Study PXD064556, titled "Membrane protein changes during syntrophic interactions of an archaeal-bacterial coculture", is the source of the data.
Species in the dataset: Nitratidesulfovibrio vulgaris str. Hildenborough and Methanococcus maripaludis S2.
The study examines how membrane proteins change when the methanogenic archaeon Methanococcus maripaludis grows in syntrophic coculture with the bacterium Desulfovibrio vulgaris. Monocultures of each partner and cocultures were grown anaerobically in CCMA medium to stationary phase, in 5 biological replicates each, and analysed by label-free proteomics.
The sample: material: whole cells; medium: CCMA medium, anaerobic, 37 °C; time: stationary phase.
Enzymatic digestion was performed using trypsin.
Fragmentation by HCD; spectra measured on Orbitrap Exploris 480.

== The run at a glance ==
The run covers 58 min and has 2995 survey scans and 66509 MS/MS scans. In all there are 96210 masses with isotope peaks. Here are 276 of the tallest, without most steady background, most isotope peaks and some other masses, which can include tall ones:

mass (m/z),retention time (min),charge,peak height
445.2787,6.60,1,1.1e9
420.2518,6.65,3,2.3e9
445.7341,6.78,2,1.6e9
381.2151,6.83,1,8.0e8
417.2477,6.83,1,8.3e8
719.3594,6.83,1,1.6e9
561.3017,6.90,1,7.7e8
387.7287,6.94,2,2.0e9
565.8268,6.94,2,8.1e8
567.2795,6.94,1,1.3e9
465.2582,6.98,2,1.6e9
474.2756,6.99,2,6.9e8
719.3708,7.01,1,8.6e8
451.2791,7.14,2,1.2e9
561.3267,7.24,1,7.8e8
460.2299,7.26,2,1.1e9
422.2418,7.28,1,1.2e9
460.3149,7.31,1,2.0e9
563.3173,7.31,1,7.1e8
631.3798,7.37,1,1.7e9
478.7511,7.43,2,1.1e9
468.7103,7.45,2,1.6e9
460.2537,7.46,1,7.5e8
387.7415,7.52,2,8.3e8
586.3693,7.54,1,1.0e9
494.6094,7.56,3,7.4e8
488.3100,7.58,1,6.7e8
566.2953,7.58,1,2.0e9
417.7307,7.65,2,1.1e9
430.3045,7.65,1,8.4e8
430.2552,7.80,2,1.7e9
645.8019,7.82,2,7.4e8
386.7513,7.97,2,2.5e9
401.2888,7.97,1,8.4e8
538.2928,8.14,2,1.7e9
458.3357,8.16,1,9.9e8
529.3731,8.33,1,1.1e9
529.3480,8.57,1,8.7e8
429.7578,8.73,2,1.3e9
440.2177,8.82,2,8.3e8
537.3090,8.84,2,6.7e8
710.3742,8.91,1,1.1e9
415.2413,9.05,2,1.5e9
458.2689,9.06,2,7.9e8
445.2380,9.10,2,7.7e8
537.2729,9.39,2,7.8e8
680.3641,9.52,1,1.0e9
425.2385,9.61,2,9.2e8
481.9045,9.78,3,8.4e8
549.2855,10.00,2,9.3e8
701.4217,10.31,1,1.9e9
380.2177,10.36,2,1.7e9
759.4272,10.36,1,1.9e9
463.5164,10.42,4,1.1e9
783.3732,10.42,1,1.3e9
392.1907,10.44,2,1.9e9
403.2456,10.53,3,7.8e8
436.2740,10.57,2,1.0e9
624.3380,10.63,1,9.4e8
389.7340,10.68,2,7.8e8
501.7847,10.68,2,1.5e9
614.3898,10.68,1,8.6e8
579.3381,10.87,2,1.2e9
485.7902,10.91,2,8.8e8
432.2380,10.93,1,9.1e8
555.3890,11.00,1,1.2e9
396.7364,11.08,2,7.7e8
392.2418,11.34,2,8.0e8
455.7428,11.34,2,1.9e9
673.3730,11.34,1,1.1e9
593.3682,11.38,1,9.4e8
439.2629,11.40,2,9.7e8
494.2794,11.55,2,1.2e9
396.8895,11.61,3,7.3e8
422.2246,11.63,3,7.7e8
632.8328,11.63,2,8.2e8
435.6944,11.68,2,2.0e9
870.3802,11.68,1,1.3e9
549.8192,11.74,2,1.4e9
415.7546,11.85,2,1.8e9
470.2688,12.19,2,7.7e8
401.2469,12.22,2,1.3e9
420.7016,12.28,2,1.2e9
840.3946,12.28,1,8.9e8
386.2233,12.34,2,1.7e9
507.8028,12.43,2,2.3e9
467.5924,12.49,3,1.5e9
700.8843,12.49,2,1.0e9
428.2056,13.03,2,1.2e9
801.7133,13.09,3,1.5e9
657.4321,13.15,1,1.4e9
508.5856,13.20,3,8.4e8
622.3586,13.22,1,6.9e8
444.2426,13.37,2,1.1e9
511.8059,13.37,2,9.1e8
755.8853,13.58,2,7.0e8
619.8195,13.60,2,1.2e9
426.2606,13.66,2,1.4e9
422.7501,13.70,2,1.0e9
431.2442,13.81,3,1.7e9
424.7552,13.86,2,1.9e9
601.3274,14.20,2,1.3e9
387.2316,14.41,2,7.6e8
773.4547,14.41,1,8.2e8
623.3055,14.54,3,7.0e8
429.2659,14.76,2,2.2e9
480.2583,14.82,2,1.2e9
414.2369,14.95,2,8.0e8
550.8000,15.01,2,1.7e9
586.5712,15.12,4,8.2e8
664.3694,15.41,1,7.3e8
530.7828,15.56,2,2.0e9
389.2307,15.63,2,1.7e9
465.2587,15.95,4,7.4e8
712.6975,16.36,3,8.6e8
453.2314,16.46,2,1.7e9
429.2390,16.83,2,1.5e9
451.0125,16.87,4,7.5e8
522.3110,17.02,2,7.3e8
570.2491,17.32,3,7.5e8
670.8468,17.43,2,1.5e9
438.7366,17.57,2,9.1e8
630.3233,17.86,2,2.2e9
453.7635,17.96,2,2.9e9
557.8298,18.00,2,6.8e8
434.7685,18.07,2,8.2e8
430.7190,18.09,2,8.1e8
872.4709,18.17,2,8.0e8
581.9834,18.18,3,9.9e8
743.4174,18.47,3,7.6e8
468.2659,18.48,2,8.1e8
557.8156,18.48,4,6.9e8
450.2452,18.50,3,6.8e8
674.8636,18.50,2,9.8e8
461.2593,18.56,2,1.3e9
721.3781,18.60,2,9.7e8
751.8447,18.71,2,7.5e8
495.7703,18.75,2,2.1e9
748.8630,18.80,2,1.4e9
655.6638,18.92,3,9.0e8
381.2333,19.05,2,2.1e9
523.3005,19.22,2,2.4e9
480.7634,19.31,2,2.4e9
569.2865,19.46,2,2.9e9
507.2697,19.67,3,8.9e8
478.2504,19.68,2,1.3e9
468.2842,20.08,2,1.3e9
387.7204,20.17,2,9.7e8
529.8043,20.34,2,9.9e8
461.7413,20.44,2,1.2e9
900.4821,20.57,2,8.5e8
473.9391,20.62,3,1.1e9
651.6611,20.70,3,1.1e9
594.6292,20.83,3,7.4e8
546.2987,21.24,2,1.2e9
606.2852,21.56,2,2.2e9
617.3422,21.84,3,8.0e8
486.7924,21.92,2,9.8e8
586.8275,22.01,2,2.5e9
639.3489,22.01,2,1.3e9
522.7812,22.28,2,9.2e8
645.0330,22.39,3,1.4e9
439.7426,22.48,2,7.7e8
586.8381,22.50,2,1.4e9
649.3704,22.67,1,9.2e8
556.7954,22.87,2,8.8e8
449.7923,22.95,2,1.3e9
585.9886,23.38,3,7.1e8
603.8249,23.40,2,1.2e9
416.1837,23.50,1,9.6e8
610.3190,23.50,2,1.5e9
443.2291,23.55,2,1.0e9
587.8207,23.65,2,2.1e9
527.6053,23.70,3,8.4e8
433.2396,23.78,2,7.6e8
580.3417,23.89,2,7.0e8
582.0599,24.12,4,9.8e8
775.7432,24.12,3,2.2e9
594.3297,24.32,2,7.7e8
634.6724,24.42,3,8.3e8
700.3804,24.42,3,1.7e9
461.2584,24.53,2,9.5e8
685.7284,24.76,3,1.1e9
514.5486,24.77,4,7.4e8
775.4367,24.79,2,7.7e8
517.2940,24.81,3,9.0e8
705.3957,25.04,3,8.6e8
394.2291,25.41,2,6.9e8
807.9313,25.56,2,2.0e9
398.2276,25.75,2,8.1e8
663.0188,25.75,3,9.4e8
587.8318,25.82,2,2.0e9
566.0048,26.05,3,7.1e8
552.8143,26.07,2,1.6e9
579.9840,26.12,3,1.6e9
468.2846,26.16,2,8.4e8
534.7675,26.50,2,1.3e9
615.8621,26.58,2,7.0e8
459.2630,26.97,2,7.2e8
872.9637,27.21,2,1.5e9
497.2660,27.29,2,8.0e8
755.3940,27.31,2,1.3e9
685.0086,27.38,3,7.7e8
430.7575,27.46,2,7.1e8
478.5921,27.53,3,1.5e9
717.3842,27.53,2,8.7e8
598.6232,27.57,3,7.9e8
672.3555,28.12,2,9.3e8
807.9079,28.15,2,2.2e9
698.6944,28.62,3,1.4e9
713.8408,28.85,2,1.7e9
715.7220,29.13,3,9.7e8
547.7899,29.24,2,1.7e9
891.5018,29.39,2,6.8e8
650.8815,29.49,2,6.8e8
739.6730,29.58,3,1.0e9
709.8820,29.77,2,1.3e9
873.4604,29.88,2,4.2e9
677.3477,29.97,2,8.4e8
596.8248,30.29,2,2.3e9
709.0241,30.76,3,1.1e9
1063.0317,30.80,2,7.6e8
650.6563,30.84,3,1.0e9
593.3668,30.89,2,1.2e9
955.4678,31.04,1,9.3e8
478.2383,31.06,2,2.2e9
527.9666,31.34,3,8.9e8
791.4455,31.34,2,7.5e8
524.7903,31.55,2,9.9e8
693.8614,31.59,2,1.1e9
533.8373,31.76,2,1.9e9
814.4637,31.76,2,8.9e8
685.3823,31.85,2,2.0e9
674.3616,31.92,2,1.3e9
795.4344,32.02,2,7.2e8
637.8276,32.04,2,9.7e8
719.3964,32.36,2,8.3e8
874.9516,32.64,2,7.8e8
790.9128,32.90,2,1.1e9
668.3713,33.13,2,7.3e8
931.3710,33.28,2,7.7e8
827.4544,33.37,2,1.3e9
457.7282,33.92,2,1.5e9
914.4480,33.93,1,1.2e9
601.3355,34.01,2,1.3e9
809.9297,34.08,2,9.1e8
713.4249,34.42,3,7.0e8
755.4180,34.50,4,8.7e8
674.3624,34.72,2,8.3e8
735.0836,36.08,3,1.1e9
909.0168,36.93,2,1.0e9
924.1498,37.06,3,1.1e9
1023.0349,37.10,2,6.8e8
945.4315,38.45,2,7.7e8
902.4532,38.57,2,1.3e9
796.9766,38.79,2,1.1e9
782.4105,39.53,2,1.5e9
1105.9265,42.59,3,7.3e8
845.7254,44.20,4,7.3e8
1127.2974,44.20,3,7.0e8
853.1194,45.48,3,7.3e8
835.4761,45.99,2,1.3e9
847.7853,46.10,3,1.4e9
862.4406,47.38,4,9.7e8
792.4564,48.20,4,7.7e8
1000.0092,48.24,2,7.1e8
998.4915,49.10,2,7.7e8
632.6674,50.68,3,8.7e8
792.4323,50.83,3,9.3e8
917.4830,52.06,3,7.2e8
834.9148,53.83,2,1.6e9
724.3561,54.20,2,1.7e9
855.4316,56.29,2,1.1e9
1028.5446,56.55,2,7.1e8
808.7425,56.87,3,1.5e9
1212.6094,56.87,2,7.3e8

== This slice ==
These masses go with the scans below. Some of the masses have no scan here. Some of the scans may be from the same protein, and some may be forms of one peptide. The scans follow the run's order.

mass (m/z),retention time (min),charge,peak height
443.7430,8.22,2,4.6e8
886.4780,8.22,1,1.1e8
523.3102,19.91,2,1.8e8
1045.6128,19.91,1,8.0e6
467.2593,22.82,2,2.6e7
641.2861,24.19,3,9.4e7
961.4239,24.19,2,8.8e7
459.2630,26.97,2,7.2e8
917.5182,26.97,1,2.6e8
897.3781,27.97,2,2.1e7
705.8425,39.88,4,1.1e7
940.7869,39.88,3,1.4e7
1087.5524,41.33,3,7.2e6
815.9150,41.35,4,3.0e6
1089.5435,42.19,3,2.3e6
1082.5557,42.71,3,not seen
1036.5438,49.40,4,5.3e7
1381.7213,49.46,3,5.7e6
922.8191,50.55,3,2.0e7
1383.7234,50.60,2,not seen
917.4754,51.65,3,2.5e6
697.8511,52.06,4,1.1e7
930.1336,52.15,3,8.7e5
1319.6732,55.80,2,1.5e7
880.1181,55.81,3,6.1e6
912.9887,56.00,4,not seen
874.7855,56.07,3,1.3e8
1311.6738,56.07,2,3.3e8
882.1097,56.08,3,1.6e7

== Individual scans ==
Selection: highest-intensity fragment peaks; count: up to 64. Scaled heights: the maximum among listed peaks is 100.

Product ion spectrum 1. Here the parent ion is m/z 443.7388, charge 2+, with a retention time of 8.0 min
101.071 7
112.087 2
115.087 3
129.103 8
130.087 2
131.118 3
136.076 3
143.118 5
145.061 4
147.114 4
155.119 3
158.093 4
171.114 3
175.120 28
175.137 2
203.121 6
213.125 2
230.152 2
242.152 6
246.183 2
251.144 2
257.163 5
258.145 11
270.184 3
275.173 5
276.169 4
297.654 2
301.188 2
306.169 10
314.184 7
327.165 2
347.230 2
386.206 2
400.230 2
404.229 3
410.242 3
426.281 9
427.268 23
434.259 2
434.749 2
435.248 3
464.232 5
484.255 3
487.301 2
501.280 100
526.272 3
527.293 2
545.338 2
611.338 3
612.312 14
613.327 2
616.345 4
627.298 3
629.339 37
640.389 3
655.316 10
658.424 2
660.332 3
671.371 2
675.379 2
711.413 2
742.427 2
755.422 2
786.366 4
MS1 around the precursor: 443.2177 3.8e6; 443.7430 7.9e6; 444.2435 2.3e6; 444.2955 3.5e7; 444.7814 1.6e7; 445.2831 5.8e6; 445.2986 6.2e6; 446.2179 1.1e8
Peptide call: SGIQPQTR
Conf.: 90%
Runners-up: none found
Peak annotations: 175.120 [y1]; 276.169 [y2]; 404.229 [y3]; 501.280 [y4]; 251.144 [y4(2+)]; 629.339 [y5]; 742.427 [y6]; 400.230 [y7(2+)]; 145.061 [b2]; 258.145 [b3]; 386.206 [b4]; 158.093 [y1-17]; 484.255 [y4-17]; 611.338 [y5-18]; 612.312 [y5-17]; 306.169 [y5-18(2+)]; 230.152 [a3]; 143.118 [internal GI-28]; 171.114 [internal GI]; 242.152 [internal IQ]; 101.071 [imm(Q)]; 112.087 [imm(R-17)]

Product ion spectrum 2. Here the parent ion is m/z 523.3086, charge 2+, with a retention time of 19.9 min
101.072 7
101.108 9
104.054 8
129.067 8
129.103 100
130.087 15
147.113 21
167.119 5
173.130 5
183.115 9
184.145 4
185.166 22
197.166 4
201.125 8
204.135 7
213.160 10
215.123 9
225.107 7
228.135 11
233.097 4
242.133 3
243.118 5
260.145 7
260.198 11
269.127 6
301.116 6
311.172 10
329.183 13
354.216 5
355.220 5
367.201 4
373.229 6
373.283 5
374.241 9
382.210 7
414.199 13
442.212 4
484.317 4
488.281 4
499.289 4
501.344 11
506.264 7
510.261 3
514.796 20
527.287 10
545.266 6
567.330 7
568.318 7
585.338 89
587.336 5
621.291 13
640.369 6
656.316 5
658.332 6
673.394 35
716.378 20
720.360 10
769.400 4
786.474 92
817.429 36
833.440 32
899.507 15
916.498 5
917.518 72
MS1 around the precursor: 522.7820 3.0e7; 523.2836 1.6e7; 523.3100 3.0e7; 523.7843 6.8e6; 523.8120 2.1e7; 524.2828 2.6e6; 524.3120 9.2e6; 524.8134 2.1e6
Peptide call: KMLGDQLLK
Conf.: 99%
Runners-up: none found
Peak annotations: 147.113 [y1]; 260.198 [y2]; 373.283 [y3]; 501.344 [y4]; 673.394 [y6]; 786.474 [y7]; 917.518 [y8]; 260.145 [b2]; 373.229 [b3]; 899.507 [b8]; 129.103 [y1-18]; 130.087 [y1-17]; 484.317 [y4-17]; 242.133 [b2-18]; 243.118 [b2-17]; 355.220 [b3-18]; 656.316 [b6-17]; 769.400 [b7-17]; 101.108 [a1]; 514.796 [p-17(2+)]; 301.116 [internal GDQ]; 414.199 [internal LGDQ]; 101.072 [imm(Q)]; 104.054 [imm(M)]
Apparently also in the isolation window: GAVTMPNGLGK, charge 2, m/z 522.78; its peaks: 129.067 [b2]; 204.135 [y2]; 228.135 [b3]; 329.183 [b4]; 374.241 [y4]; 488.281 [y5]; 585.338 [y6]; 716.378 [y7]; 817.429 [y8]; 916.498 [y9]

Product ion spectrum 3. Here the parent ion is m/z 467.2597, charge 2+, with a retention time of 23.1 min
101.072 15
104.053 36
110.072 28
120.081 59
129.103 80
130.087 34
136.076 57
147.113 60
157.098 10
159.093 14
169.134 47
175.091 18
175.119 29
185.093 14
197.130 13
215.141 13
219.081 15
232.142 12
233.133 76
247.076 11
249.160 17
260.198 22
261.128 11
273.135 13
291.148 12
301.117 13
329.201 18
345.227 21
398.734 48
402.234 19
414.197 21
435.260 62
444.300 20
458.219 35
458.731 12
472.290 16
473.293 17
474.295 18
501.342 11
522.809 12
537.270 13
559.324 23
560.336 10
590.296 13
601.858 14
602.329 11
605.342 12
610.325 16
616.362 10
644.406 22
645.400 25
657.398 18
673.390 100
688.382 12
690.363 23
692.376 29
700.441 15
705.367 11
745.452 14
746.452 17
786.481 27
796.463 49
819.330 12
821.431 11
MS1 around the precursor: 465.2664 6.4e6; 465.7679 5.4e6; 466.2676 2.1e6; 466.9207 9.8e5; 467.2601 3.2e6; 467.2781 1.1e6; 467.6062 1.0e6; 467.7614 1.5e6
Compared with scan 2, this peptide measures about 112.10 Da lighter. Recurring here: scan 2's y1, y2, y4, y6 and y7. Shifted by that mass: scan 2's b3 to 261.128 (b2 here).
Peptide call: M[+15.9949]LGDQLLK
Conf.: 99%
Runners-up: none found
Peak annotations: 147.113 [y1]; 260.198 [y2]; 501.342 [y4]; 673.390 [y6]; 786.481 [y7]; 261.128 [b2]; 129.103 [y1-18]; 130.087 [y1-17]; 197.130 [b2-64]; 610.325 [b6-64]; 233.133 [a2]; 435.260 [p-64(2+)]; 301.117 [internal GDQ]; 414.197 [internal LGDQ]; 101.072 [imm(Q)]; 104.053 [imm(M)]

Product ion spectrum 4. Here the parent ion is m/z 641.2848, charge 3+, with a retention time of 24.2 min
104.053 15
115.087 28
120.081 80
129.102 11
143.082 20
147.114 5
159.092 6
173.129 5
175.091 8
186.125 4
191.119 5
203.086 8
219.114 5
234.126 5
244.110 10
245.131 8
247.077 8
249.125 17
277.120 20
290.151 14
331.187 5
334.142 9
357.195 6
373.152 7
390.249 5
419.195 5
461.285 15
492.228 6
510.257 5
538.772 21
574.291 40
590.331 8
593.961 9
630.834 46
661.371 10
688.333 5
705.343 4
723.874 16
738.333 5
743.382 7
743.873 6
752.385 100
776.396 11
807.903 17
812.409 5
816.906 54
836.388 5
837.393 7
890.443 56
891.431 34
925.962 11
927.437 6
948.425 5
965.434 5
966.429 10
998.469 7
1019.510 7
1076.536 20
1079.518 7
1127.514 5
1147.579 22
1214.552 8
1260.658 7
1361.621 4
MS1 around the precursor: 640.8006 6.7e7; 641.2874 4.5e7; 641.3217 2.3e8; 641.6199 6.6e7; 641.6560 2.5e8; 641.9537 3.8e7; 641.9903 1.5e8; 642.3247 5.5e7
Peptide call: MDTVNFSEADYNEMKK
Conf.: 99%
Runners-up: none found
Peak annotations: 147.114 [y1]; 812.409 [y6]; 927.437 [y7]; 998.469 [y8]; 1127.514 [y9]; 1214.552 [y10]; 1361.621 [y11]; 738.333 [y12(2+)]; 247.077 [b2]; 129.102 [y1-18]; 104.053 [imm(M)]; 120.081 [imm(F)]
Apparently also in the isolation window: AAFEGWLAGKDDAEASRK, charge 3, m/z 641.32; its peaks: 143.082 [b2]; 290.151 [b3]; 390.249 [y3]; 419.195 [b4]; 461.285 [y4]; 590.331 [y5]; 661.371 [y6]; 776.396 [y7]; 891.431 [y8]; 1147.579 [y11]

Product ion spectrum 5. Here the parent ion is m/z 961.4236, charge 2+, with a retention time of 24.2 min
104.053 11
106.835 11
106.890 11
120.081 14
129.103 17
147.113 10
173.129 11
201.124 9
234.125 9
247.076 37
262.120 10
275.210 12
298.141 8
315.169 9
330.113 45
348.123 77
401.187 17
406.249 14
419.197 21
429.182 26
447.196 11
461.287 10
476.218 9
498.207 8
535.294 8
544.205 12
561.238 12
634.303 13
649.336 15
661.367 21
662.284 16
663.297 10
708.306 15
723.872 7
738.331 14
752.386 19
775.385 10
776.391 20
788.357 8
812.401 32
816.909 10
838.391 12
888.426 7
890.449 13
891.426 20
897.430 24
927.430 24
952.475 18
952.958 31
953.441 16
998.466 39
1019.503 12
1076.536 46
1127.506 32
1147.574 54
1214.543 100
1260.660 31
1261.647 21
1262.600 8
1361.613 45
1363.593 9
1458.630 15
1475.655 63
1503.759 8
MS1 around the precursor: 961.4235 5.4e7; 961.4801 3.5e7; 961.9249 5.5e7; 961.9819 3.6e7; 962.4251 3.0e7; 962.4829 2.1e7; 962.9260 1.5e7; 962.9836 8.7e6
The same neutral mass as scan 4, in a different charge state and at about the same time. Recurring here: scan 4's y1, y6, y7, y8, y9, y10, y11 and y12(2+).
Peptide call: MDTVNFSEADYNEMKK
Conf.: 99%
Runners-up: none found
Peak annotations: 147.113 [y1]; 275.210 [y2]; 406.249 [y3]; 535.294 [y4]; 649.336 [y5]; 812.401 [y6]; 927.430 [y7]; 998.466 [y8]; 1127.506 [y9]; 1214.543 [y10]; 1361.613 [y11]; 1475.655 [y12]; 738.331 [y12(2+)]; 838.391 [y14(2+)]; 247.076 [b2]; 348.123 [b3]; 447.196 [b4]; 561.238 [b5]; 708.306 [b6]; 129.103 [y1-18]; 1458.630 [y12-17]; 330.113 [b3-18]; 429.182 [b4-18]; 544.205 [b5-17]; 173.129 [internal TV-28]; 201.124 [internal TV]; 234.125 [internal NF-28]; 262.120 [internal NF]; 315.169 [internal TVN]; 104.053 [imm(M)]; 120.081 [imm(F)]
Apparently also in the isolation window: AAFEGWLAGKDDAEASRK, charge 2, m/z 961.48; its peaks: 419.197 [b4]; 461.287 [y4]; 476.218 [b5]; 661.367 [y6]; 775.385 [b7]; 776.391 [y7]; 891.426 [y8]; 1076.536 [y10]; 1147.574 [y11]; 1260.660 [y12]; 1503.759 [y14]

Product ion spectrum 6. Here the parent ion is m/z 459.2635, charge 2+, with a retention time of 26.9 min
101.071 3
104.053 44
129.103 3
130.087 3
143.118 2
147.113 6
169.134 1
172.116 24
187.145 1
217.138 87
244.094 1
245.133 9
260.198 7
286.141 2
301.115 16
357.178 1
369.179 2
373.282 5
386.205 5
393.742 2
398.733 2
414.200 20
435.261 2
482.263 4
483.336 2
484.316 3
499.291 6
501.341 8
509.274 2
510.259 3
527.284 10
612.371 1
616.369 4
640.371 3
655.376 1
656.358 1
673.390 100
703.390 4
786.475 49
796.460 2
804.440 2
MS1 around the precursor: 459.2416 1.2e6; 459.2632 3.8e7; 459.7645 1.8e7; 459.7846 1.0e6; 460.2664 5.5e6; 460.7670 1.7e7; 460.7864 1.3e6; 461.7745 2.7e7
Compared with scan 3, this peptide measures about 15.99 Da lighter. Recurring here: scan 3's y1, y2, y4, y6 and y7. Moved by the same mass: that scan's b2 to 245.133.
Peptide call: MLGDQLLK
Conf.: 99%
Runners-up: none found
Peak annotations: 147.113 [y1]; 260.198 [y2]; 373.282 [y3]; 501.341 [y4]; 616.369 [y5]; 673.390 [y6]; 786.475 [y7]; 393.742 [y7(2+)]; 245.133 [b2]; 129.103 [y1-18]; 130.087 [y1-17]; 484.316 [y4-17]; 655.376 [y6-18]; 656.358 [y6-17]; 217.138 [a2]; 244.094 [internal DQ]; 286.141 [internal LGD]; 301.115 [internal GDQ]; 357.178 [internal DQL]; 414.200 [internal LGDQ]; 101.071 [imm(Q)]; 104.053 [imm(M)]

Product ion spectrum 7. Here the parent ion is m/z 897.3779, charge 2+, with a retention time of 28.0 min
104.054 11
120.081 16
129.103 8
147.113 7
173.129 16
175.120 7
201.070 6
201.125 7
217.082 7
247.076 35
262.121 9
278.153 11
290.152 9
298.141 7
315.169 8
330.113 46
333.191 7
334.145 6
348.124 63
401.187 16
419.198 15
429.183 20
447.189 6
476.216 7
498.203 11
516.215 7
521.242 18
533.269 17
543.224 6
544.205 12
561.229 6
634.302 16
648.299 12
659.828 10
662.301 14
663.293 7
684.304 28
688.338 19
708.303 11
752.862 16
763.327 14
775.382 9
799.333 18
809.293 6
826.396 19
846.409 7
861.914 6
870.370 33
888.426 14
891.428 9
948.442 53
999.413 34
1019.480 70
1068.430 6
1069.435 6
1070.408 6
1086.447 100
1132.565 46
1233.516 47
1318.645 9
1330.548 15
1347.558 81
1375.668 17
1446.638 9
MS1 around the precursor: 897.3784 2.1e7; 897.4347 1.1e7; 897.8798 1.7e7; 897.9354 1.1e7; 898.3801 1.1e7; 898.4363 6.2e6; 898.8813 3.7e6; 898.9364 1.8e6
Compared with scan 4, the neutral mass is about 128.09 Da lighter. Shared peaks include scan 4's b2 and y1. Moved by the same mass: that scan's y6 to 684.304 (y5 here), y7 to 799.333 (y6 here), y8 to 870.370 (y7 here), y9 to 999.413 (y8 here), y10 to 1086.447 (y9 here).
Peptide call: MDTVNFSEADYNEMK
Conf.: 99%
Runners-up: none found
Peak annotations: 147.113 [y1]; 278.153 [y2]; 521.242 [y4]; 684.304 [y5]; 799.333 [y6]; 870.370 [y7]; 999.413 [y8]; 1086.447 [y9]; 1233.516 [y10]; 1347.558 [y11]; 1446.638 [y12]; 247.076 [b2]; 348.124 [b3]; 447.189 [b4]; 708.303 [b6]; 129.103 [y1-18]; 1068.430 [y9-18]; 330.113 [b3-18]; 429.183 [b4-18]; 543.224 [b5-18]; 544.205 [b5-17]; 173.129 [internal TV-28]; 201.125 [internal TV]; 217.082 [internal DT]; 262.121 [internal NF]; 315.169 [internal TVN]; 104.054 [imm(M)]; 120.081 [imm(F)]; 1069.435 [y9-18 isotope]
Apparently also in the isolation window: AAFEGWLAGKDDAEASR, charge 2, m/z 897.43; its peaks: 175.120 [y1]; 290.152 [b3]; 333.191 [y3]; 419.198 [b4]; 476.216 [b5]; 533.269 [y5]; 648.299 [y6]; 763.327 [y7]; 775.382 [b7]; 948.442 [y9]; 1019.480 [y10]; 1132.565 [y11]; 1318.645 [y12]; 1375.668 [y13]

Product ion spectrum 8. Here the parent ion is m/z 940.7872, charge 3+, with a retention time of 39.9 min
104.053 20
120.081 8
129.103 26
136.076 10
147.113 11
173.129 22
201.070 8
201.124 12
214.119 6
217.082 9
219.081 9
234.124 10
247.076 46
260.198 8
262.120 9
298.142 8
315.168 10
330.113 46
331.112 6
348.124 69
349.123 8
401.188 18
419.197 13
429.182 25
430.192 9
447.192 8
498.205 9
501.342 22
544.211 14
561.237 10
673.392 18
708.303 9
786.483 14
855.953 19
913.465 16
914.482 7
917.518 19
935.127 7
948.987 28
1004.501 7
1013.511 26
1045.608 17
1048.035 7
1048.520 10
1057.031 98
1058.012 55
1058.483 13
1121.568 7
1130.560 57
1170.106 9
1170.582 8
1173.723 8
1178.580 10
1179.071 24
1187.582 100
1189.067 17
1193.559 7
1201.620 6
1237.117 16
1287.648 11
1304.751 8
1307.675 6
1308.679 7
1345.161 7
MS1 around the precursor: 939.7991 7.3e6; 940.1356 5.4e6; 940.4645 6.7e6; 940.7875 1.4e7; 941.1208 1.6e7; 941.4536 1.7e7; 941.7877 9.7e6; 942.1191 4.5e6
Against scan 5, this peptide measures about 898.51 Da heavier. Shared peaks include scan 5's b2, b3, b4, b5, b6 and y1. Shifted by that mass, divided by the ion's charge: that scan's y2 to 1173.723 (y10 here), y3 to 1304.751 (y11 here), y12(2+) to 1187.582 (y20(2+) here), y14(2+) to 1287.648 (y22(2+) here).
Peptide call: MDTVNFSEADYNEMKKMLGDQLLK
Conf.: 99%
Runners-up: none found
Peak annotations: 147.113 [y1]; 260.198 [y2]; 501.342 [y4]; 673.392 [y6]; 786.483 [y7]; 917.518 [y8]; 1045.608 [y9]; 1173.723 [y10]; 1304.751 [y11]; 855.953 [y14(2+)]; 913.465 [y15(2+)]; 948.987 [y16(2+)]; 1013.511 [y17(2+)]; 1057.031 [y18(2+)]; 1130.560 [y19(2+)]; 1187.582 [y20(2+)]; 1237.117 [y21(2+)]; 1287.648 [y22(2+)]; 1345.161 [y23(2+)]; 247.076 [b2]; 348.124 [b3]; 447.192 [b4]; 561.237 [b5]; 708.303 [b6]; 129.103 [y1-18]; 1004.501 [y17-18(2+)]; 1048.520 [y18-17(2+)]; 1121.568 [y19-18(2+)]; 1178.580 [y20-18(2+)]; 1179.071 [y20-17(2+)]; 330.113 [b3-18]; 429.182 [b4-18]; 544.211 [b5-17]; 219.081 [a2]; 419.197 [a4]; 173.129 [internal TV-28]; 201.124 [internal TV]; 214.119 [internal VN]; 217.082 [internal DT]; 234.124 [internal NF-28]; 262.120 [internal NF]; 315.168 [internal TVN]; 104.053 [imm(M)]; 120.081 [imm(F)]; 136.076 [imm(Y)]

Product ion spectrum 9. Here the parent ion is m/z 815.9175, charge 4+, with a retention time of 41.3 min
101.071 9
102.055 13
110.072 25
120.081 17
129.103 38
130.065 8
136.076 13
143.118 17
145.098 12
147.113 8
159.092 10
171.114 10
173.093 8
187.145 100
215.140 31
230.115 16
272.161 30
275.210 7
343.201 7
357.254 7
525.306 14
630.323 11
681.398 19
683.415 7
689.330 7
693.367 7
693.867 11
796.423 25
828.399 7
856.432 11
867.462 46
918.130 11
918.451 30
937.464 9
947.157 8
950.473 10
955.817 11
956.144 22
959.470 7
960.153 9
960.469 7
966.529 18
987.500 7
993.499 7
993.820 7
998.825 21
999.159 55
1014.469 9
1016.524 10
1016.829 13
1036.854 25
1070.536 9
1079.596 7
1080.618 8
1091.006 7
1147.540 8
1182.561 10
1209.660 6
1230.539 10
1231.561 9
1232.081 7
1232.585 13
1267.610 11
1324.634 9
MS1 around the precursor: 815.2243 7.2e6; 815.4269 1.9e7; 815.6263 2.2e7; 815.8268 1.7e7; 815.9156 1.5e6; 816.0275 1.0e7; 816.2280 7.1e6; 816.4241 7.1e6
Peptide call: TLGITQLAVAINKMDTVNFSEADYNEM[+15.9949]KK
Conf.: 90%
Runners-up: none found
Peak annotations: 147.113 [y1]; 275.210 [y2]; 828.399 [y6]; 1014.469 [y8]; 1230.539 [y10]; 1182.561 [y20(2+)]; 1232.081 [y21(2+)]; 1267.610 [y22(2+)]; 959.470 [y25(3+)]; 215.140 [b2]; 272.161 [b3]; 129.103 [y1-18]; 187.145 [a2]; 343.201 [internal ITQ]; 101.071 [imm(Q)]; 102.055 [imm(E)]; 120.081 [imm(F)]; 136.076 [imm(Y)]; 1232.585 [y21(2+) isotope]
Apparently also in the isolation window: TANGYKVTVGSVAHPMEEKHWIEWIELVADGVSYKK, charge 5, m/z 815.22; its peaks: 173.093 [b2]; 525.306 [y4]; 681.398 [y6]; 796.423 [y7]; 867.462 [y8]; 966.529 [y9]

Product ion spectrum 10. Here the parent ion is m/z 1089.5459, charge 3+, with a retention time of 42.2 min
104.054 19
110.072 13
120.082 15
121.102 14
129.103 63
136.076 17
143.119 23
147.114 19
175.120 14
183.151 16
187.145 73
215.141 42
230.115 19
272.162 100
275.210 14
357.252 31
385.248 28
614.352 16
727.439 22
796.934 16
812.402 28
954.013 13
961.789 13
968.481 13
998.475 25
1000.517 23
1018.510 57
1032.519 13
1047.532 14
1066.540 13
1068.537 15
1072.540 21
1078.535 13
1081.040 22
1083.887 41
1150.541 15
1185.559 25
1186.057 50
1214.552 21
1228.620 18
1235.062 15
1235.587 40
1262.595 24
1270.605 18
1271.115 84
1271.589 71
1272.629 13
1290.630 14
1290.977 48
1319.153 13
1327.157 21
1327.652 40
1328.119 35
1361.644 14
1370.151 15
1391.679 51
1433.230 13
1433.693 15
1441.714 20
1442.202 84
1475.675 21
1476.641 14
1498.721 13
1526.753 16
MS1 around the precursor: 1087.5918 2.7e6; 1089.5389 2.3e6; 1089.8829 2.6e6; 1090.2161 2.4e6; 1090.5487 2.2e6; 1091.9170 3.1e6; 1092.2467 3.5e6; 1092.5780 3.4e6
Peptide call: TLGITQLAVAINKMDTVNFSEADYNEMKK plus a sodium ion in place of a proton (+21.982 Da), site not determined
Conf.: 40%
Runners-up: something unlisted (60%)
Peak annotations: 147.114 [y1]; 275.210 [y2]; 812.402 [y6]; 998.475 [y8]; 1214.552 [y10]; 1361.644 [y11]; 1475.675 [y12]; 1185.559 [y20(2+)]; 1235.062 [y21(2+)]; 1270.605 [y22(2+)]; 1327.157 [y23(2+)]; 1441.714 [y25(2+)]; 1526.753 [y27(2+)]; 215.141 [b2]; 272.162 [b3]; 385.248 [b4]; 614.352 [b6]; 727.439 [b7]; 129.103 [y1-18]; 187.145 [a2]; 357.252 [a4]; 1083.887 [p-17(3+)]; 104.054 [imm(M)]; 120.082 [imm(F)]; 136.076 [imm(Y)]; 1186.057 [y20(2+) isotope]; 1327.652 [y23(2+) isotope]

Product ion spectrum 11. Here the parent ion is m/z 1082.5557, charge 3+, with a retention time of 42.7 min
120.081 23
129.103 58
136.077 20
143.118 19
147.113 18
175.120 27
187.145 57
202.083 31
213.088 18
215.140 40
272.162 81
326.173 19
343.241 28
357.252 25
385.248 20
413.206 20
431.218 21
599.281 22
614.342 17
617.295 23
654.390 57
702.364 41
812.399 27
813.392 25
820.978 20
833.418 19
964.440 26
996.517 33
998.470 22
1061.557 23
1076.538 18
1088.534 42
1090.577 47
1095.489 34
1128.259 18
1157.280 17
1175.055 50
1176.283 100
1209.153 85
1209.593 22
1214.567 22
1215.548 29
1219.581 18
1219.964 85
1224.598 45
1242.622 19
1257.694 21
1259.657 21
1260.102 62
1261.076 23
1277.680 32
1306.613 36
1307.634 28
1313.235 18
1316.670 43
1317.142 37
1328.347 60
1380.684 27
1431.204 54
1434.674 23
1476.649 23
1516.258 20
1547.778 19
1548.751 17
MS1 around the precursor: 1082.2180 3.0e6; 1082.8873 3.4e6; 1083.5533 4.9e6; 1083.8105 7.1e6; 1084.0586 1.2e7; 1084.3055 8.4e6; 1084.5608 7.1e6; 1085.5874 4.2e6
Against scan 9, this peptide measures about 15.00 Da lighter. The peaks in common include that scan's b2, b3 and y1. Shifted by that mass, divided by the ion's charge: scan 9's y20(2+) to 1175.055, y21(2+) to 1224.598, y22(2+) to 1260.102.
Peptide call: TLGITQLAVAINKMDTVN[+0.9840]FSEADYNEMKK
Conf.: 65%
Runners-up: TLGITQLAVAIN[+0.9840]KMDTVNFSEADYNEMKK (10%); TLGITQLAVAINKMDTVNFSEADYN[+0.9840]EMKK (5%); something unlisted (20%)
Positional isomers that this scan does not fully resolve.
Peak annotations, taking the likeliest candidate: 147.113 [y1]; 812.399 [y6]; 998.470 [y8]; 1214.567 [y10]; 1476.649 [y12]; 1175.055 [y20(2+)]; 1224.598 [y21(2+)]; 1260.102 [y22(2+)]; 1316.670 [y23(2+)]; 1380.684 [y24(2+)]; 1431.204 [y25(2+)]; 1516.258 [y27(2+)]; 215.140 [b2]; 272.162 [b3]; 385.248 [b4]; 129.103 [y1-18]; 1307.634 [y23-18(2+)]; 187.145 [a2]; 357.252 [a4]; 1076.538 [p-18(3+)]; 120.081 [imm(F)]; 136.077 [imm(Y)]

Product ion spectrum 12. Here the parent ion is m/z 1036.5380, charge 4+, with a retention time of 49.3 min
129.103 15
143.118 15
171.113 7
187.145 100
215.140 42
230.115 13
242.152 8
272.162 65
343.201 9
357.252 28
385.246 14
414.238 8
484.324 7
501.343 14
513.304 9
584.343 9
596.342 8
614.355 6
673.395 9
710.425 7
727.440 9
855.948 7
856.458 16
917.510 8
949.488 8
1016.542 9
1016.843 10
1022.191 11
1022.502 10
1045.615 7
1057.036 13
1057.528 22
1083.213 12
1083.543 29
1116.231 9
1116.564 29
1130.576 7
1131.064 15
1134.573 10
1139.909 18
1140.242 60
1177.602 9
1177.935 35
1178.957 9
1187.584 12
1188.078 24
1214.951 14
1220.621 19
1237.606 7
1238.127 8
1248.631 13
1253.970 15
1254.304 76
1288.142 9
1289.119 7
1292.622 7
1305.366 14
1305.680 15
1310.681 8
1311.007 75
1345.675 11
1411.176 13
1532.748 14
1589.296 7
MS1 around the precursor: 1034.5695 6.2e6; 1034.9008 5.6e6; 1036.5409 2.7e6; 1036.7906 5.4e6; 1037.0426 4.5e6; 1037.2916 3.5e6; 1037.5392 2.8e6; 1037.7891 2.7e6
Relative to scan 8, this peptide measures about 1322.78 Da heavier. Shared peaks include that scan's y4, y6, y8, y9, y14(2+), y18(2+) and y20(2+).
Peptide call: TLGITQLAVAINKMDTVNFSEADYNEMKKMLGDQLLK
Conf.: 90%
Runners-up: none found
Peak annotations: 187.145 [y3(2+)]; 501.343 [y4]; 673.395 [y6]; 917.510 [y8]; 1045.615 [y9]; 855.948 [y14(2+)]; 1057.036 [y18(2+)]; 1187.584 [y20(2+)]; 215.140 [b2]; 272.162 [b3]; 385.246 [b4]; 614.355 [b6]; 727.440 [b7]; 1214.951 [b33(3+)]; 129.103 [y1-18]; 596.342 [b6-18]; 357.252 [a4]; 242.152 [internal AVA]; 343.201 [internal ITQ]; 414.238 [internal TQLA]; 1057.528 [y18(2+) isotope]; 1188.078 [y20(2+) isotope]

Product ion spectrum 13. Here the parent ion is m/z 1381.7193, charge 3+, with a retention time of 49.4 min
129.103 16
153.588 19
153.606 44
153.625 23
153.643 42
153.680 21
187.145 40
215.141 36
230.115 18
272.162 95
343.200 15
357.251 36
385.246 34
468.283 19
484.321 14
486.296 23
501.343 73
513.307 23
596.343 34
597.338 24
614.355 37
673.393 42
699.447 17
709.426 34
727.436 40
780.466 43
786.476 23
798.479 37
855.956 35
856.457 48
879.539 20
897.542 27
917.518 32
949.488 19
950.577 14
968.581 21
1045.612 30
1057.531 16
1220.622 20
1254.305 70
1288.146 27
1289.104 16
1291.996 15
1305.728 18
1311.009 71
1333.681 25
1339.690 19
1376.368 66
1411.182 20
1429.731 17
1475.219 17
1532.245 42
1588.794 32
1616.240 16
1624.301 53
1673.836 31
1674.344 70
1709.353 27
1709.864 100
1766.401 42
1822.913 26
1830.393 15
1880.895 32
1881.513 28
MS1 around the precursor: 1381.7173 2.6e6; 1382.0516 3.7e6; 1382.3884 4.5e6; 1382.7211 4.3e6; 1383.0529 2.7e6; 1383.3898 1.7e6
The same neutral mass as scan 12, at another charge and at about the same time. The peaks in common include scan 12's b6, b7, y3(2+), y4, y6, y8, y9 and y14(2+).
Peptide call: TLGITQLAVAINKMDTVNFSEADYNEMKKMLGDQLLK
Conf.: 90%
Runners-up: none found
Peak annotations: 187.145 [y3(2+)]; 501.343 [y4]; 673.393 [y6]; 786.476 [y7]; 917.518 [y8]; 1045.612 [y9]; 855.956 [y14(2+)]; 215.141 [b2]; 272.162 [b3]; 385.246 [b4]; 486.296 [b5]; 614.355 [b6]; 727.436 [b7]; 798.479 [b8]; 897.542 [b9]; 968.581 [b10]; 129.103 [y1-18]; 484.321 [y4-17]; 468.283 [b5-18]; 596.343 [b6-18]; 709.426 [b7-18]; 780.466 [b8-18]; 879.539 [b9-18]; 950.577 [b10-18]; 357.251 [a4]; 699.447 [a7]; 343.200 [internal ITQ]; 856.457 [y14(2+) isotope]

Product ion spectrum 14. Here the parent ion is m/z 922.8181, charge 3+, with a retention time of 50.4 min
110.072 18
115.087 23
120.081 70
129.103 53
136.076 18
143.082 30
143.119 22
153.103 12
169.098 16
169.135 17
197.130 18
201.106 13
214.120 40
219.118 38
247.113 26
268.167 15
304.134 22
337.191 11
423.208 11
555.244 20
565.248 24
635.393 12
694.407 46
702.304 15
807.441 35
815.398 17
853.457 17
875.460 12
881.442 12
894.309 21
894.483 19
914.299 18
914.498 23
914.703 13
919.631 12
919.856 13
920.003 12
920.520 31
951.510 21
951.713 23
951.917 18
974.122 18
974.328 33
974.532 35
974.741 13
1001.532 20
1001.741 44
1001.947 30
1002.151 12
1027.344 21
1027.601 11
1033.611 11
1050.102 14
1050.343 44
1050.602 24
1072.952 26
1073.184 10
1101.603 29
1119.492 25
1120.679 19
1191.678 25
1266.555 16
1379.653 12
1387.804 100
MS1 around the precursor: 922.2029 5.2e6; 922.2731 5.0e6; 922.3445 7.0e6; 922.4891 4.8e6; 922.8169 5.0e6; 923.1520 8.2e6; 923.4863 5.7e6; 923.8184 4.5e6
Peptide call: M[+15.9949]VGFNPDNIDFIPVASLLGDNVFKK
Conf.: 90%
Runners-up: none found
Peak annotations: 635.393 [y5]; 807.441 [y7]; 920.520 [y8]; 1033.611 [y9]; 1191.678 [y11]; 1387.804 [y13]; 694.407 [y13(2+)]; 1101.603 [y20(2+)]; 247.113 [b2]; 304.134 [b3]; 565.248 [b5]; 1119.492 [b10]; 1266.555 [b11]; 1379.653 [b12]; 129.103 [y1-18]; 219.118 [a2]; 268.167 [internal PVA]; 555.244 [internal PDNID]; 120.081 [imm(F)]

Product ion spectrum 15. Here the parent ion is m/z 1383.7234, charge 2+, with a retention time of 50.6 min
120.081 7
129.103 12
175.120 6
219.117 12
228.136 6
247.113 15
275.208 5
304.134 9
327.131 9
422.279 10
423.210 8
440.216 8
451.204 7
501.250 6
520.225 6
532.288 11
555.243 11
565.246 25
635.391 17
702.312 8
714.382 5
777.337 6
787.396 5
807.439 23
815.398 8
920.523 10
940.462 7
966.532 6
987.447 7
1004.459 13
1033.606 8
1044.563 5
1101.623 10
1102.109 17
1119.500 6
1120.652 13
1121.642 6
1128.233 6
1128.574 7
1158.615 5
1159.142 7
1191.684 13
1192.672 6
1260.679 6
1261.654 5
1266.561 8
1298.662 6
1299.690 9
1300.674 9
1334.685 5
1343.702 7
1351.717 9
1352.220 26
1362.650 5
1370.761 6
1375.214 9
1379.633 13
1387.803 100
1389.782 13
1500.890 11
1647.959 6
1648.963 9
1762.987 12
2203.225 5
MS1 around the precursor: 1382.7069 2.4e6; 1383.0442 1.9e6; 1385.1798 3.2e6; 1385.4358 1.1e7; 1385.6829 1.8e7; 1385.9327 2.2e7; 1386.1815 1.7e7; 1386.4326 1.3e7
Same neutral mass as scan 14, in a different charge state and at about the same time. Recurring here: scan 14's b11, b12, y5, y7, y8, y9, y11 and y13.
Peptide call: M[+15.9949]VGFNPDNIDFIPVASLLGDNVFKK
Conf.: 99%
Runners-up: none found
Peak annotations: 275.208 [y2]; 422.279 [y3]; 635.391 [y5]; 807.439 [y7]; 920.523 [y8]; 1033.606 [y9]; 1120.652 [y10]; 1191.684 [y11]; 1387.803 [y13]; 1500.890 [y14]; 1647.959 [y15]; 1762.987 [y16]; 1158.615 [y21(2+)]; 1260.679 [y23(2+)]; 247.113 [b2]; 304.134 [b3]; 451.204 [b4]; 565.246 [b5]; 777.337 [b7]; 1004.459 [b9]; 1119.500 [b10]; 1266.561 [b11]; 1379.633 [b12]; 129.103 [y1-18]; 1370.761 [y13-17]; 1044.563 [y19-17(2+)]; 501.250 [b5-64]; 940.462 [b9-64]; 987.447 [b9-17]; 219.117 [a2]; 423.210 [a4]; 1351.717 [p-64(2+)]; 1375.214 [p-17(2+)]; 228.136 [internal NI]; 327.131 [internal NPD]; 440.216 [internal PDNI]; 555.243 [internal PDNID]; 702.312 [internal PDNIDF]; 120.081 [imm(F)]; 1352.220 [p-64(2+) isotope]; 1648.963 [y15 isotope]

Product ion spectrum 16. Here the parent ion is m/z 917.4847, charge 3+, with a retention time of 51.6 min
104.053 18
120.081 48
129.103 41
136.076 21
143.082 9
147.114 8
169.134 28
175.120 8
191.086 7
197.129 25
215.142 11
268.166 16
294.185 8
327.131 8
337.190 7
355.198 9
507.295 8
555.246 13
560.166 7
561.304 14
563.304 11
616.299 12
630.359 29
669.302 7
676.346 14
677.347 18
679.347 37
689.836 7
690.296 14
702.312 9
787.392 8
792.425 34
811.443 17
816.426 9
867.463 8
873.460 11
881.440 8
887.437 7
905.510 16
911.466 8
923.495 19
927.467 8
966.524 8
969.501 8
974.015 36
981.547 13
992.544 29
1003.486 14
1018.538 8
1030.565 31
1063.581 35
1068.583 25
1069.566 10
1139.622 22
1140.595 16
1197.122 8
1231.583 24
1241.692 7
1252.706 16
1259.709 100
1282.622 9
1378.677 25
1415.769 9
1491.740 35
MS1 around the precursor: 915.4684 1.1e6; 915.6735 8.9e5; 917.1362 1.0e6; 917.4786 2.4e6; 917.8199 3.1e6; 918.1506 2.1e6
Peptide call: KMVGFNPDNIDFIPVASLLGDNVFK
Conf.: 99%
Runners-up: none found
Peak annotations: 147.114 [y1]; 294.185 [y2]; 197.129 [y3(2+)]; 507.295 [y4]; 679.347 [y6]; 792.425 [y7]; 905.510 [y8]; 992.544 [y9]; 1063.581 [y10]; 1259.709 [y12]; 630.359 [y12(2+)]; 563.304 [b5]; 677.347 [b6]; 1003.486 [b9]; 1231.583 [b11]; 616.299 [b11(2+)]; 1378.677 [b12]; 689.836 [b12(2+)]; 1491.740 [b13]; 129.103 [y1-18]; 1241.692 [y12-18]; 911.466 [p-18(3+)]; 268.166 [internal PVA]; 327.131 [internal NPD]; 355.198 [internal PVAS]; 555.246 [internal PDNID]; 702.312 [internal PDNIDF]; 104.053 [imm(M)]; 120.081 [imm(F)]

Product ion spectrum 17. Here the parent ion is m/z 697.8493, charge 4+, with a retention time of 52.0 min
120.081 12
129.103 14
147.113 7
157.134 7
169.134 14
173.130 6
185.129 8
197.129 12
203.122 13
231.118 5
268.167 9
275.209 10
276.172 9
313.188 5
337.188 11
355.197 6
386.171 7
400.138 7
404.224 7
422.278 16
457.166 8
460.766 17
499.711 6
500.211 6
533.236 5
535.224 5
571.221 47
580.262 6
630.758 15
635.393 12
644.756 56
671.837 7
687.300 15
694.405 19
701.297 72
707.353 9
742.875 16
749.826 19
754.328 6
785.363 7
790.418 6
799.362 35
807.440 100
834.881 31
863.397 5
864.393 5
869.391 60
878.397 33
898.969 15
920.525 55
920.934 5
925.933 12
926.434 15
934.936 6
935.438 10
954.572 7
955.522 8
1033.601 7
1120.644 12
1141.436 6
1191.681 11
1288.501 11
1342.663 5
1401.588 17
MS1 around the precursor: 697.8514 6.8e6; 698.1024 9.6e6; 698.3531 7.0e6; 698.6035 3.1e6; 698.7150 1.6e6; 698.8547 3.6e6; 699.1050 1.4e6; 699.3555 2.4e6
Relative to scan 14, the neutral mass is about 21.94 Da heavier. Shared peaks include that scan's y5, y7, y8, y9, y11 and y13(2+). Moved by the same mass: scan 14's b10 to 1141.436, b11 to 1288.501, b12 to 1401.588.
Peptide call: MVGFNPDNIDFIPVASLLGDNVFKK + a calcium ion in place of two protons (+37.947 Da) (site open)
Conf.: 90%
Runners-up: none found
Peak annotations: 147.113 [y1]; 275.209 [y2]; 422.278 [y3]; 635.393 [y5]; 807.440 [y7]; 404.224 [y7(2+)]; 920.525 [y8]; 460.766 [y8(2+)]; 1033.601 [y9]; 1120.644 [y10]; 1191.681 [y11]; 694.405 [y13(2+)]; 231.118 [b2]; 1141.436 [b10]; 1288.501 [b11]; 1401.588 [b12]; 129.103 [y1-18]; 790.418 [y7-17]; 203.122 [a2]; 268.167 [internal PVA]; 355.197 [internal PVAS]; 386.171 [internal GDNV]; 120.081 [imm(F)]

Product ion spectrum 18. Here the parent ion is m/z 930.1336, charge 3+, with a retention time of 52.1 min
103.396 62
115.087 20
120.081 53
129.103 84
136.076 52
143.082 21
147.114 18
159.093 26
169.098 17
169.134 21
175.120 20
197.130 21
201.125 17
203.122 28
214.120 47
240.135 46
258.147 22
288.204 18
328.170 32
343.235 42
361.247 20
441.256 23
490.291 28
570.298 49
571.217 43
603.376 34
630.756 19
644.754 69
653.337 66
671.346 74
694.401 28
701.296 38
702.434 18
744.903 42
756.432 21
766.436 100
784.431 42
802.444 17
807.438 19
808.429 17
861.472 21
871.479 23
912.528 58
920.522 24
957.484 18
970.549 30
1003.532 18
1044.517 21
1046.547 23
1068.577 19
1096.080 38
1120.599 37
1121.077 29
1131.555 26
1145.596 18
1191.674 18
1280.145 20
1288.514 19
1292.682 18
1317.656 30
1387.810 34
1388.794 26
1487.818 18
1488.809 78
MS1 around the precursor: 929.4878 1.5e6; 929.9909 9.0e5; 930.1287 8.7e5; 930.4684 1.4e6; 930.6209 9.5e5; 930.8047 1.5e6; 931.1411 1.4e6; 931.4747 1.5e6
Peptide call: MVGFNPDNIDFIPVASLLGDNVFKK with a potassium ion in place of a proton (+37.956 Da); the site is not settled
Conf.: 40%
Runners-up: something unlisted (60%)
Peak annotations: 147.114 [y1]; 807.438 [y7]; 920.522 [y8]; 1191.674 [y11]; 1387.810 [y13]; 694.401 [y13(2+)]; 1288.514 [b11]; 129.103 [y1-18]; 203.122 [a2]; 120.081 [imm(F)]

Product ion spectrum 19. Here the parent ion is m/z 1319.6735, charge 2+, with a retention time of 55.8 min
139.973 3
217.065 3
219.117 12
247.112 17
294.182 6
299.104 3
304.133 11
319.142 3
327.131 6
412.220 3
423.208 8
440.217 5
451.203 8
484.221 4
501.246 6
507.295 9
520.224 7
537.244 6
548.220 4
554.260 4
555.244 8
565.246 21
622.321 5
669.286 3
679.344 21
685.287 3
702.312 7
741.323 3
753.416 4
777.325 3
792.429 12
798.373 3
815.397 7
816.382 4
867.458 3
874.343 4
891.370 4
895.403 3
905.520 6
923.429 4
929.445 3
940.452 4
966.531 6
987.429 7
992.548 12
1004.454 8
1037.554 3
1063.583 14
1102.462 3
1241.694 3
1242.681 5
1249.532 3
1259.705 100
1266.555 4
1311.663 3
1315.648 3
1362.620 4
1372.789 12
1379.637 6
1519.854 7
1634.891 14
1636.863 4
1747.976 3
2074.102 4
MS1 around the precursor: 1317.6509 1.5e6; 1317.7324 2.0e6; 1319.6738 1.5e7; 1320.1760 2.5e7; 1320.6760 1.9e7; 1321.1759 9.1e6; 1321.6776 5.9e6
Against scan 15, this peptide measures about 128.10 Da lighter. Recurring here: that scan's b2, b3, b4, b5, b7, b9, b11 and b12. Shifted by that mass: that scan's y3 to 294.182 (y2 here), y5 to 507.295 (y4 here), y7 to 679.344 (y6 here), y8 to 792.429 (y7 here), y9 to 905.520 (y8 here).
Peptide call: M[+15.9949]VGFNPDNIDFIPVASLLGDNVFK
Conf.: 99%
Runners-up: none found
Peak annotations: 294.182 [y2]; 507.295 [y4]; 622.321 [y5]; 679.344 [y6]; 792.429 [y7]; 905.520 [y8]; 992.548 [y9]; 1063.583 [y10]; 1259.705 [y12]; 1372.789 [y13]; 1519.854 [y14]; 1634.891 [y15]; 1747.976 [y16]; 2074.102 [y19]; 1037.554 [y19(2+)]; 247.112 [b2]; 304.133 [b3]; 451.203 [b4]; 565.246 [b5]; 777.325 [b7]; 891.370 [b8]; 1004.454 [b9]; 1266.555 [b11]; 1379.637 [b12]; 1241.694 [y12-18]; 1242.681 [y12-17]; 501.246 [b5-64]; 548.220 [b5-17]; 874.343 [b8-17]; 940.452 [b9-64]; 987.429 [b9-17]; 1102.462 [b10-17]; 1249.532 [b11-17]; 1362.620 [b12-17]; 219.117 [a2]; 423.208 [a4]; 319.142 [internal GFN]; 327.131 [internal NPD]; 440.217 [internal PDNI]; 555.244 [internal PDNID]; 702.312 [internal PDNIDF]

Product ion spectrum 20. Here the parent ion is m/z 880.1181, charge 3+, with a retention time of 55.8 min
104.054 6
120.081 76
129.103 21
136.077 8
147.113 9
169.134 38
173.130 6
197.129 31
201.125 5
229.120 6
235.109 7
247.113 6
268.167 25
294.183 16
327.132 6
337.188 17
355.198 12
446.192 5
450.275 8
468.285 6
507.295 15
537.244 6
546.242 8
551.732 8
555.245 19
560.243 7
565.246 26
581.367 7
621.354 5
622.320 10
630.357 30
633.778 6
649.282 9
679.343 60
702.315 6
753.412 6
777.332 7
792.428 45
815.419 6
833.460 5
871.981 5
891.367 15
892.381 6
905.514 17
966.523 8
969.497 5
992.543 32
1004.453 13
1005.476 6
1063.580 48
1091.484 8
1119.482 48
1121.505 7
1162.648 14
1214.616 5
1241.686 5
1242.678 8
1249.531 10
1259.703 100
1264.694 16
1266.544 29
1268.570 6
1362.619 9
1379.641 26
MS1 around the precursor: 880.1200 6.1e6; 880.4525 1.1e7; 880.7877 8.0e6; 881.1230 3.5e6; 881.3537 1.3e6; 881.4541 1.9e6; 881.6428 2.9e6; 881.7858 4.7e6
The same neutral mass as scan 19, in a different charge state and at about the same time. The peaks in common include scan 19's y4, y5, y6, y7, y8, y9, y10 and y12.
Peptide call: M[+15.9949]VGFNPDNIDFIPVASLLGDNVFK
Conf.: 99%
Runners-up: none found
Peak annotations: 147.113 [y1]; 294.183 [y2]; 197.129 [y3(2+)]; 507.295 [y4]; 622.320 [y5]; 679.343 [y6]; 792.428 [y7]; 905.514 [y8]; 992.543 [y9]; 1063.580 [y10]; 1162.648 [y11]; 1259.703 [y12]; 630.357 [y12(2+)]; 247.113 [b2]; 565.246 [b5]; 777.332 [b7]; 891.367 [b8]; 1004.453 [b9]; 1119.482 [b10]; 1266.544 [b11]; 1379.641 [b12]; 129.103 [y1-18]; 1241.686 [y12-18]; 1242.678 [y12-17]; 621.354 [y12-18(2+)]; 1249.531 [b11-17]; 1362.619 [b12-17]; 1091.484 [a10]; 173.130 [internal SL-28]; 201.125 [internal SL]; 229.120 [internal ID]; 268.167 [internal PVA]; 327.132 [internal NPD]; 355.198 [internal PVAS]; 468.285 [internal PVASL]; 555.245 [internal PDNID]; 581.367 [internal PVASLL]; 702.315 [internal PDNIDF]; 104.054 [imm(M)]; 120.081 [imm(F)]

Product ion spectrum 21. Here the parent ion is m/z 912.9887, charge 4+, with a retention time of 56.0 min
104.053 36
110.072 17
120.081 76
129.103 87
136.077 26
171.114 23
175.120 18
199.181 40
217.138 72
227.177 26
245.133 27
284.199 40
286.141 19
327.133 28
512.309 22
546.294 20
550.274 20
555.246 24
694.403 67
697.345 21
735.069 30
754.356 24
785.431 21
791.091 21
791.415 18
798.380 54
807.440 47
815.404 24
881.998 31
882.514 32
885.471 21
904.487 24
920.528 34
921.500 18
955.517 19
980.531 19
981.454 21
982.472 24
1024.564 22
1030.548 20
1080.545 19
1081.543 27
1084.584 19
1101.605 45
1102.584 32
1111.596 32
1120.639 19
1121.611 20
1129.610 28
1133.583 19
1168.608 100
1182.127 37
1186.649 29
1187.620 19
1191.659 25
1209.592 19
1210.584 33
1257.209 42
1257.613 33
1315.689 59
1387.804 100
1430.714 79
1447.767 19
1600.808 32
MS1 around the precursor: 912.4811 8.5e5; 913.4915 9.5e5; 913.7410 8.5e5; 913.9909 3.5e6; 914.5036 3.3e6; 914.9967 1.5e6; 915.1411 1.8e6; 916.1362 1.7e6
Against scan 17, the neutral mass is about 860.56 Da heavier. The peaks in common include that scan's y7, y8, y10, y11 and y13(2+).
Peptide call: MLGDQLLKMVGFNPDNIDFIPVASLLGDNVFKK
Conf.: 90%
Runners-up: none found
Peak annotations: 807.440 [y7]; 920.528 [y8]; 1120.639 [y10]; 1191.659 [y11]; 1387.804 [y13]; 694.403 [y13(2+)]; 881.998 [y16(2+)]; 1101.605 [y20(2+)]; 245.133 [b2]; 1030.548 [b9]; 1129.610 [b10]; 1186.649 [b11]; 1447.767 [b13]; 129.103 [y1-18]; 1111.596 [b10-18]; 1168.608 [b11-18]; 1315.689 [b12-18]; 1430.714 [b13-17]; 217.138 [a2]; 171.114 [internal LG]; 199.181 [internal LL-28]; 227.177 [internal LL]; 284.199 [internal LLG]; 286.141 [internal LGD]; 327.133 [internal NPD]; 555.246 [internal PDNID]; 104.053 [imm(M)]; 120.081 [imm(F)]

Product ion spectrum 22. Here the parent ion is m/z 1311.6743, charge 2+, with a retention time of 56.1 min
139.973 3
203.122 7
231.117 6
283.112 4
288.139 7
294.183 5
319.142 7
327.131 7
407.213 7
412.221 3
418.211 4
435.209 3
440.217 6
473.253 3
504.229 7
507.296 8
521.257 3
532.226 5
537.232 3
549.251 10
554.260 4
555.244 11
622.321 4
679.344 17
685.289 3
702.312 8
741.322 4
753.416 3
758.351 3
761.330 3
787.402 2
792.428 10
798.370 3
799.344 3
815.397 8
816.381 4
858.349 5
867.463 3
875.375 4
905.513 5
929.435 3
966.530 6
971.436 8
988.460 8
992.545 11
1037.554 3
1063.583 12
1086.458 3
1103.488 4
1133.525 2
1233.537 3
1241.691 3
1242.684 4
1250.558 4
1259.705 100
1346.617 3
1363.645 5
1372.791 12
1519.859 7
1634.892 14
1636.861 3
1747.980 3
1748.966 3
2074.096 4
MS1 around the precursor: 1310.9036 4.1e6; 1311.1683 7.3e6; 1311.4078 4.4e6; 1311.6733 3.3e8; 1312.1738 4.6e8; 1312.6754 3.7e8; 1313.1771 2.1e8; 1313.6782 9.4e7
Relative to scan 19, the neutral mass is about 16.00 Da lighter. Recurring here: that scan's y10, y12, y13, y14, y15, y16, y19 and y19(2+). Moved by the same mass: that scan's b2 to 231.117, b3 to 288.139, b4 to 435.209, b5 to 549.251, b7 to 761.330.
Peptide call: MVGFNPDNIDFIPVASLLGDNVFK
Conf.: 99%
Runners-up: none found
Peak annotations: 294.183 [y2]; 507.296 [y4]; 622.321 [y5]; 679.344 [y6]; 792.428 [y7]; 905.513 [y8]; 992.545 [y9]; 1063.583 [y10]; 1259.705 [y12]; 1372.791 [y13]; 1519.859 [y14]; 1634.892 [y15]; 1747.980 [y16]; 2074.096 [y19]; 1037.554 [y19(2+)]; 231.117 [b2]; 288.139 [b3]; 435.209 [b4]; 549.251 [b5]; 761.330 [b7]; 875.375 [b8]; 988.460 [b9]; 1103.488 [b10]; 1250.558 [b11]; 1363.645 [b12]; 1241.691 [y12-18]; 1242.684 [y12-17]; 532.226 [b5-17]; 858.349 [b8-17]; 971.436 [b9-17]; 1086.458 [b10-17]; 1233.537 [b11-17]; 1346.617 [b12-17]; 203.122 [a2]; 407.213 [a4]; 521.257 [a5]; 319.142 [internal GFN]; 327.131 [internal NPD]; 418.211 [internal VGFN]; 440.217 [internal PDNI]; 555.244 [internal PDNID]; 702.312 [internal PDNIDF]

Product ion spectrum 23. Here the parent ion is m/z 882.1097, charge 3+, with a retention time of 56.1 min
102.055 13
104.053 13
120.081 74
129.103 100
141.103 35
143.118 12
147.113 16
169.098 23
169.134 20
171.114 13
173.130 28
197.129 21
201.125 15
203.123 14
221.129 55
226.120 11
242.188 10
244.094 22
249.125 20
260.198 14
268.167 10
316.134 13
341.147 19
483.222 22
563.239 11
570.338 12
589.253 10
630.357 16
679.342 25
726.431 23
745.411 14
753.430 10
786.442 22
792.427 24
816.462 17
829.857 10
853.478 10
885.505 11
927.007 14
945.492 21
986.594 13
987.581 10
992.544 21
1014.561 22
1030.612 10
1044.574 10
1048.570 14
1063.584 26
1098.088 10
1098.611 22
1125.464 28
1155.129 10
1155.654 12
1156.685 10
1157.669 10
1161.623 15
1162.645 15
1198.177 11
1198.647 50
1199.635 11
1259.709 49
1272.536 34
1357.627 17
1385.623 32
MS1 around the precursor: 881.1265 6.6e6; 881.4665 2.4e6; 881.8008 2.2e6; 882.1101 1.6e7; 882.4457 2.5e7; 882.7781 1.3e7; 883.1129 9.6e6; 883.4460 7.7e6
Peptide call: MVGFNPDNIDFIPVASLLGDNVFK + a sodium ion in place of a proton (+21.982 Da) (site open)
Conf.: 40%
Runners-up: something unlisted (60%)
Peak annotations: 147.113 [y1]; 197.129 [y3(2+)]; 679.342 [y6]; 792.427 [y7]; 992.544 [y9]; 1063.584 [y10]; 1162.645 [y11]; 1259.709 [y12]; 630.357 [y12(2+)]; 1125.464 [b10]; 1272.536 [b11]; 1385.623 [b12]; 129.103 [y1-18]; 203.123 [a2]; 1357.627 [a12]; 268.167 [internal PVA]; 104.053 [imm(M)]; 120.081 [imm(F)]

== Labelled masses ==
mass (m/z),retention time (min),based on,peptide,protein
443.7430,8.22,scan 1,SGIQPQTR,tuf
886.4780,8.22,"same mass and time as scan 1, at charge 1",SGIQPQTR,tuf
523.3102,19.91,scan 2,KMLGDQLLK,tuf
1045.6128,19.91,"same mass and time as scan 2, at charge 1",KMLGDQLLK,tuf
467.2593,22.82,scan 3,M[+15.9949]LGDQLLK,tuf
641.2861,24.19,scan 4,MDTVNFSEADYNEMKK,tuf
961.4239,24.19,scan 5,MDTVNFSEADYNEMKK,tuf
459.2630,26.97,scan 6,MLGDQLLK,tuf
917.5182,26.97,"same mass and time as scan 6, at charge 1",MLGDQLLK,tuf
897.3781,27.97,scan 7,MDTVNFSEADYNEMK,tuf
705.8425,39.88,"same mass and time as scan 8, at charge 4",MDTVNFSEADYNEMKKMLGDQLLK,tuf
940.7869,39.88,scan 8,MDTVNFSEADYNEMKKMLGDQLLK,tuf
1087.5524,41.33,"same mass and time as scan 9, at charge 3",TLGITQLAVAINKMDTVNFSEADYNEM[+15.9949]KK,tuf
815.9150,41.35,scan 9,TLGITQLAVAINKMDTVNFSEADYNEM[+15.9949]KK,tuf
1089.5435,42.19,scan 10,TLGITQLAVAINKMDTVNFSEADYNEMKK with a sodium ion in place of a proton (+21.982 Da); the site is not settled (only a guess),"tuf, if the peptide is right"
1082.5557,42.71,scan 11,TLGITQLAVAINKMDTVN[+0.9840]FSEADYNEMKK (uncertain),"tuf, if the peptide is right"
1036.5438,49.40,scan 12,TLGITQLAVAINKMDTVNFSEADYNEMKKMLGDQLLK,tuf
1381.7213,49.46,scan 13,TLGITQLAVAINKMDTVNFSEADYNEMKKMLGDQLLK,tuf
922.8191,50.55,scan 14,M[+15.9949]VGFNPDNIDFIPVASLLGDNVFKK,tuf
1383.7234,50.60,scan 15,M[+15.9949]VGFNPDNIDFIPVASLLGDNVFKK,tuf
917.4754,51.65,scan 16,KMVGFNPDNIDFIPVASLLGDNVFK,tuf
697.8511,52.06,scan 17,"MVGFNPDNIDFIPVASLLGDNVFKK plus a calcium ion in place of two protons (+37.947 Da), site not determined",tuf
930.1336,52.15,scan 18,"MVGFNPDNIDFIPVASLLGDNVFKK and a potassium ion in place of a proton (+37.956 Da), position not fixed by the fragments (only a guess)","tuf, if the peptide is right"
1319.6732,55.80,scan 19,M[+15.9949]VGFNPDNIDFIPVASLLGDNVFK,tuf
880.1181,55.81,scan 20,M[+15.9949]VGFNPDNIDFIPVASLLGDNVFK,tuf
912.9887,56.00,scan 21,MLGDQLLKMVGFNPDNIDFIPVASLLGDNVFKK,tuf
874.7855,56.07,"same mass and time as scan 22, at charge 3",MVGFNPDNIDFIPVASLLGDNVFK,tuf
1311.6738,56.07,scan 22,MVGFNPDNIDFIPVASLLGDNVFK,tuf
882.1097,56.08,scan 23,MVGFNPDNIDFIPVASLLGDNVFK with a sodium ion in place of a proton (+21.982 Da) (unlocalised) (only a guess),"tuf, if the peptide is right"

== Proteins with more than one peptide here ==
- Scans 1, 2, 3, 4, 5, 6, 7, 8, 9, 12, 13, 14, 15, 16, 17, 19, 20, 21 and 22: 12 peptides of Elongation factor 1-alpha (tuf, Q6LXI1, Methanococcus maripaludis). These scans cover residues 123-130 and 138-199 of its 428 residues. Scans 10, 11, 18 and 23 may belong here too.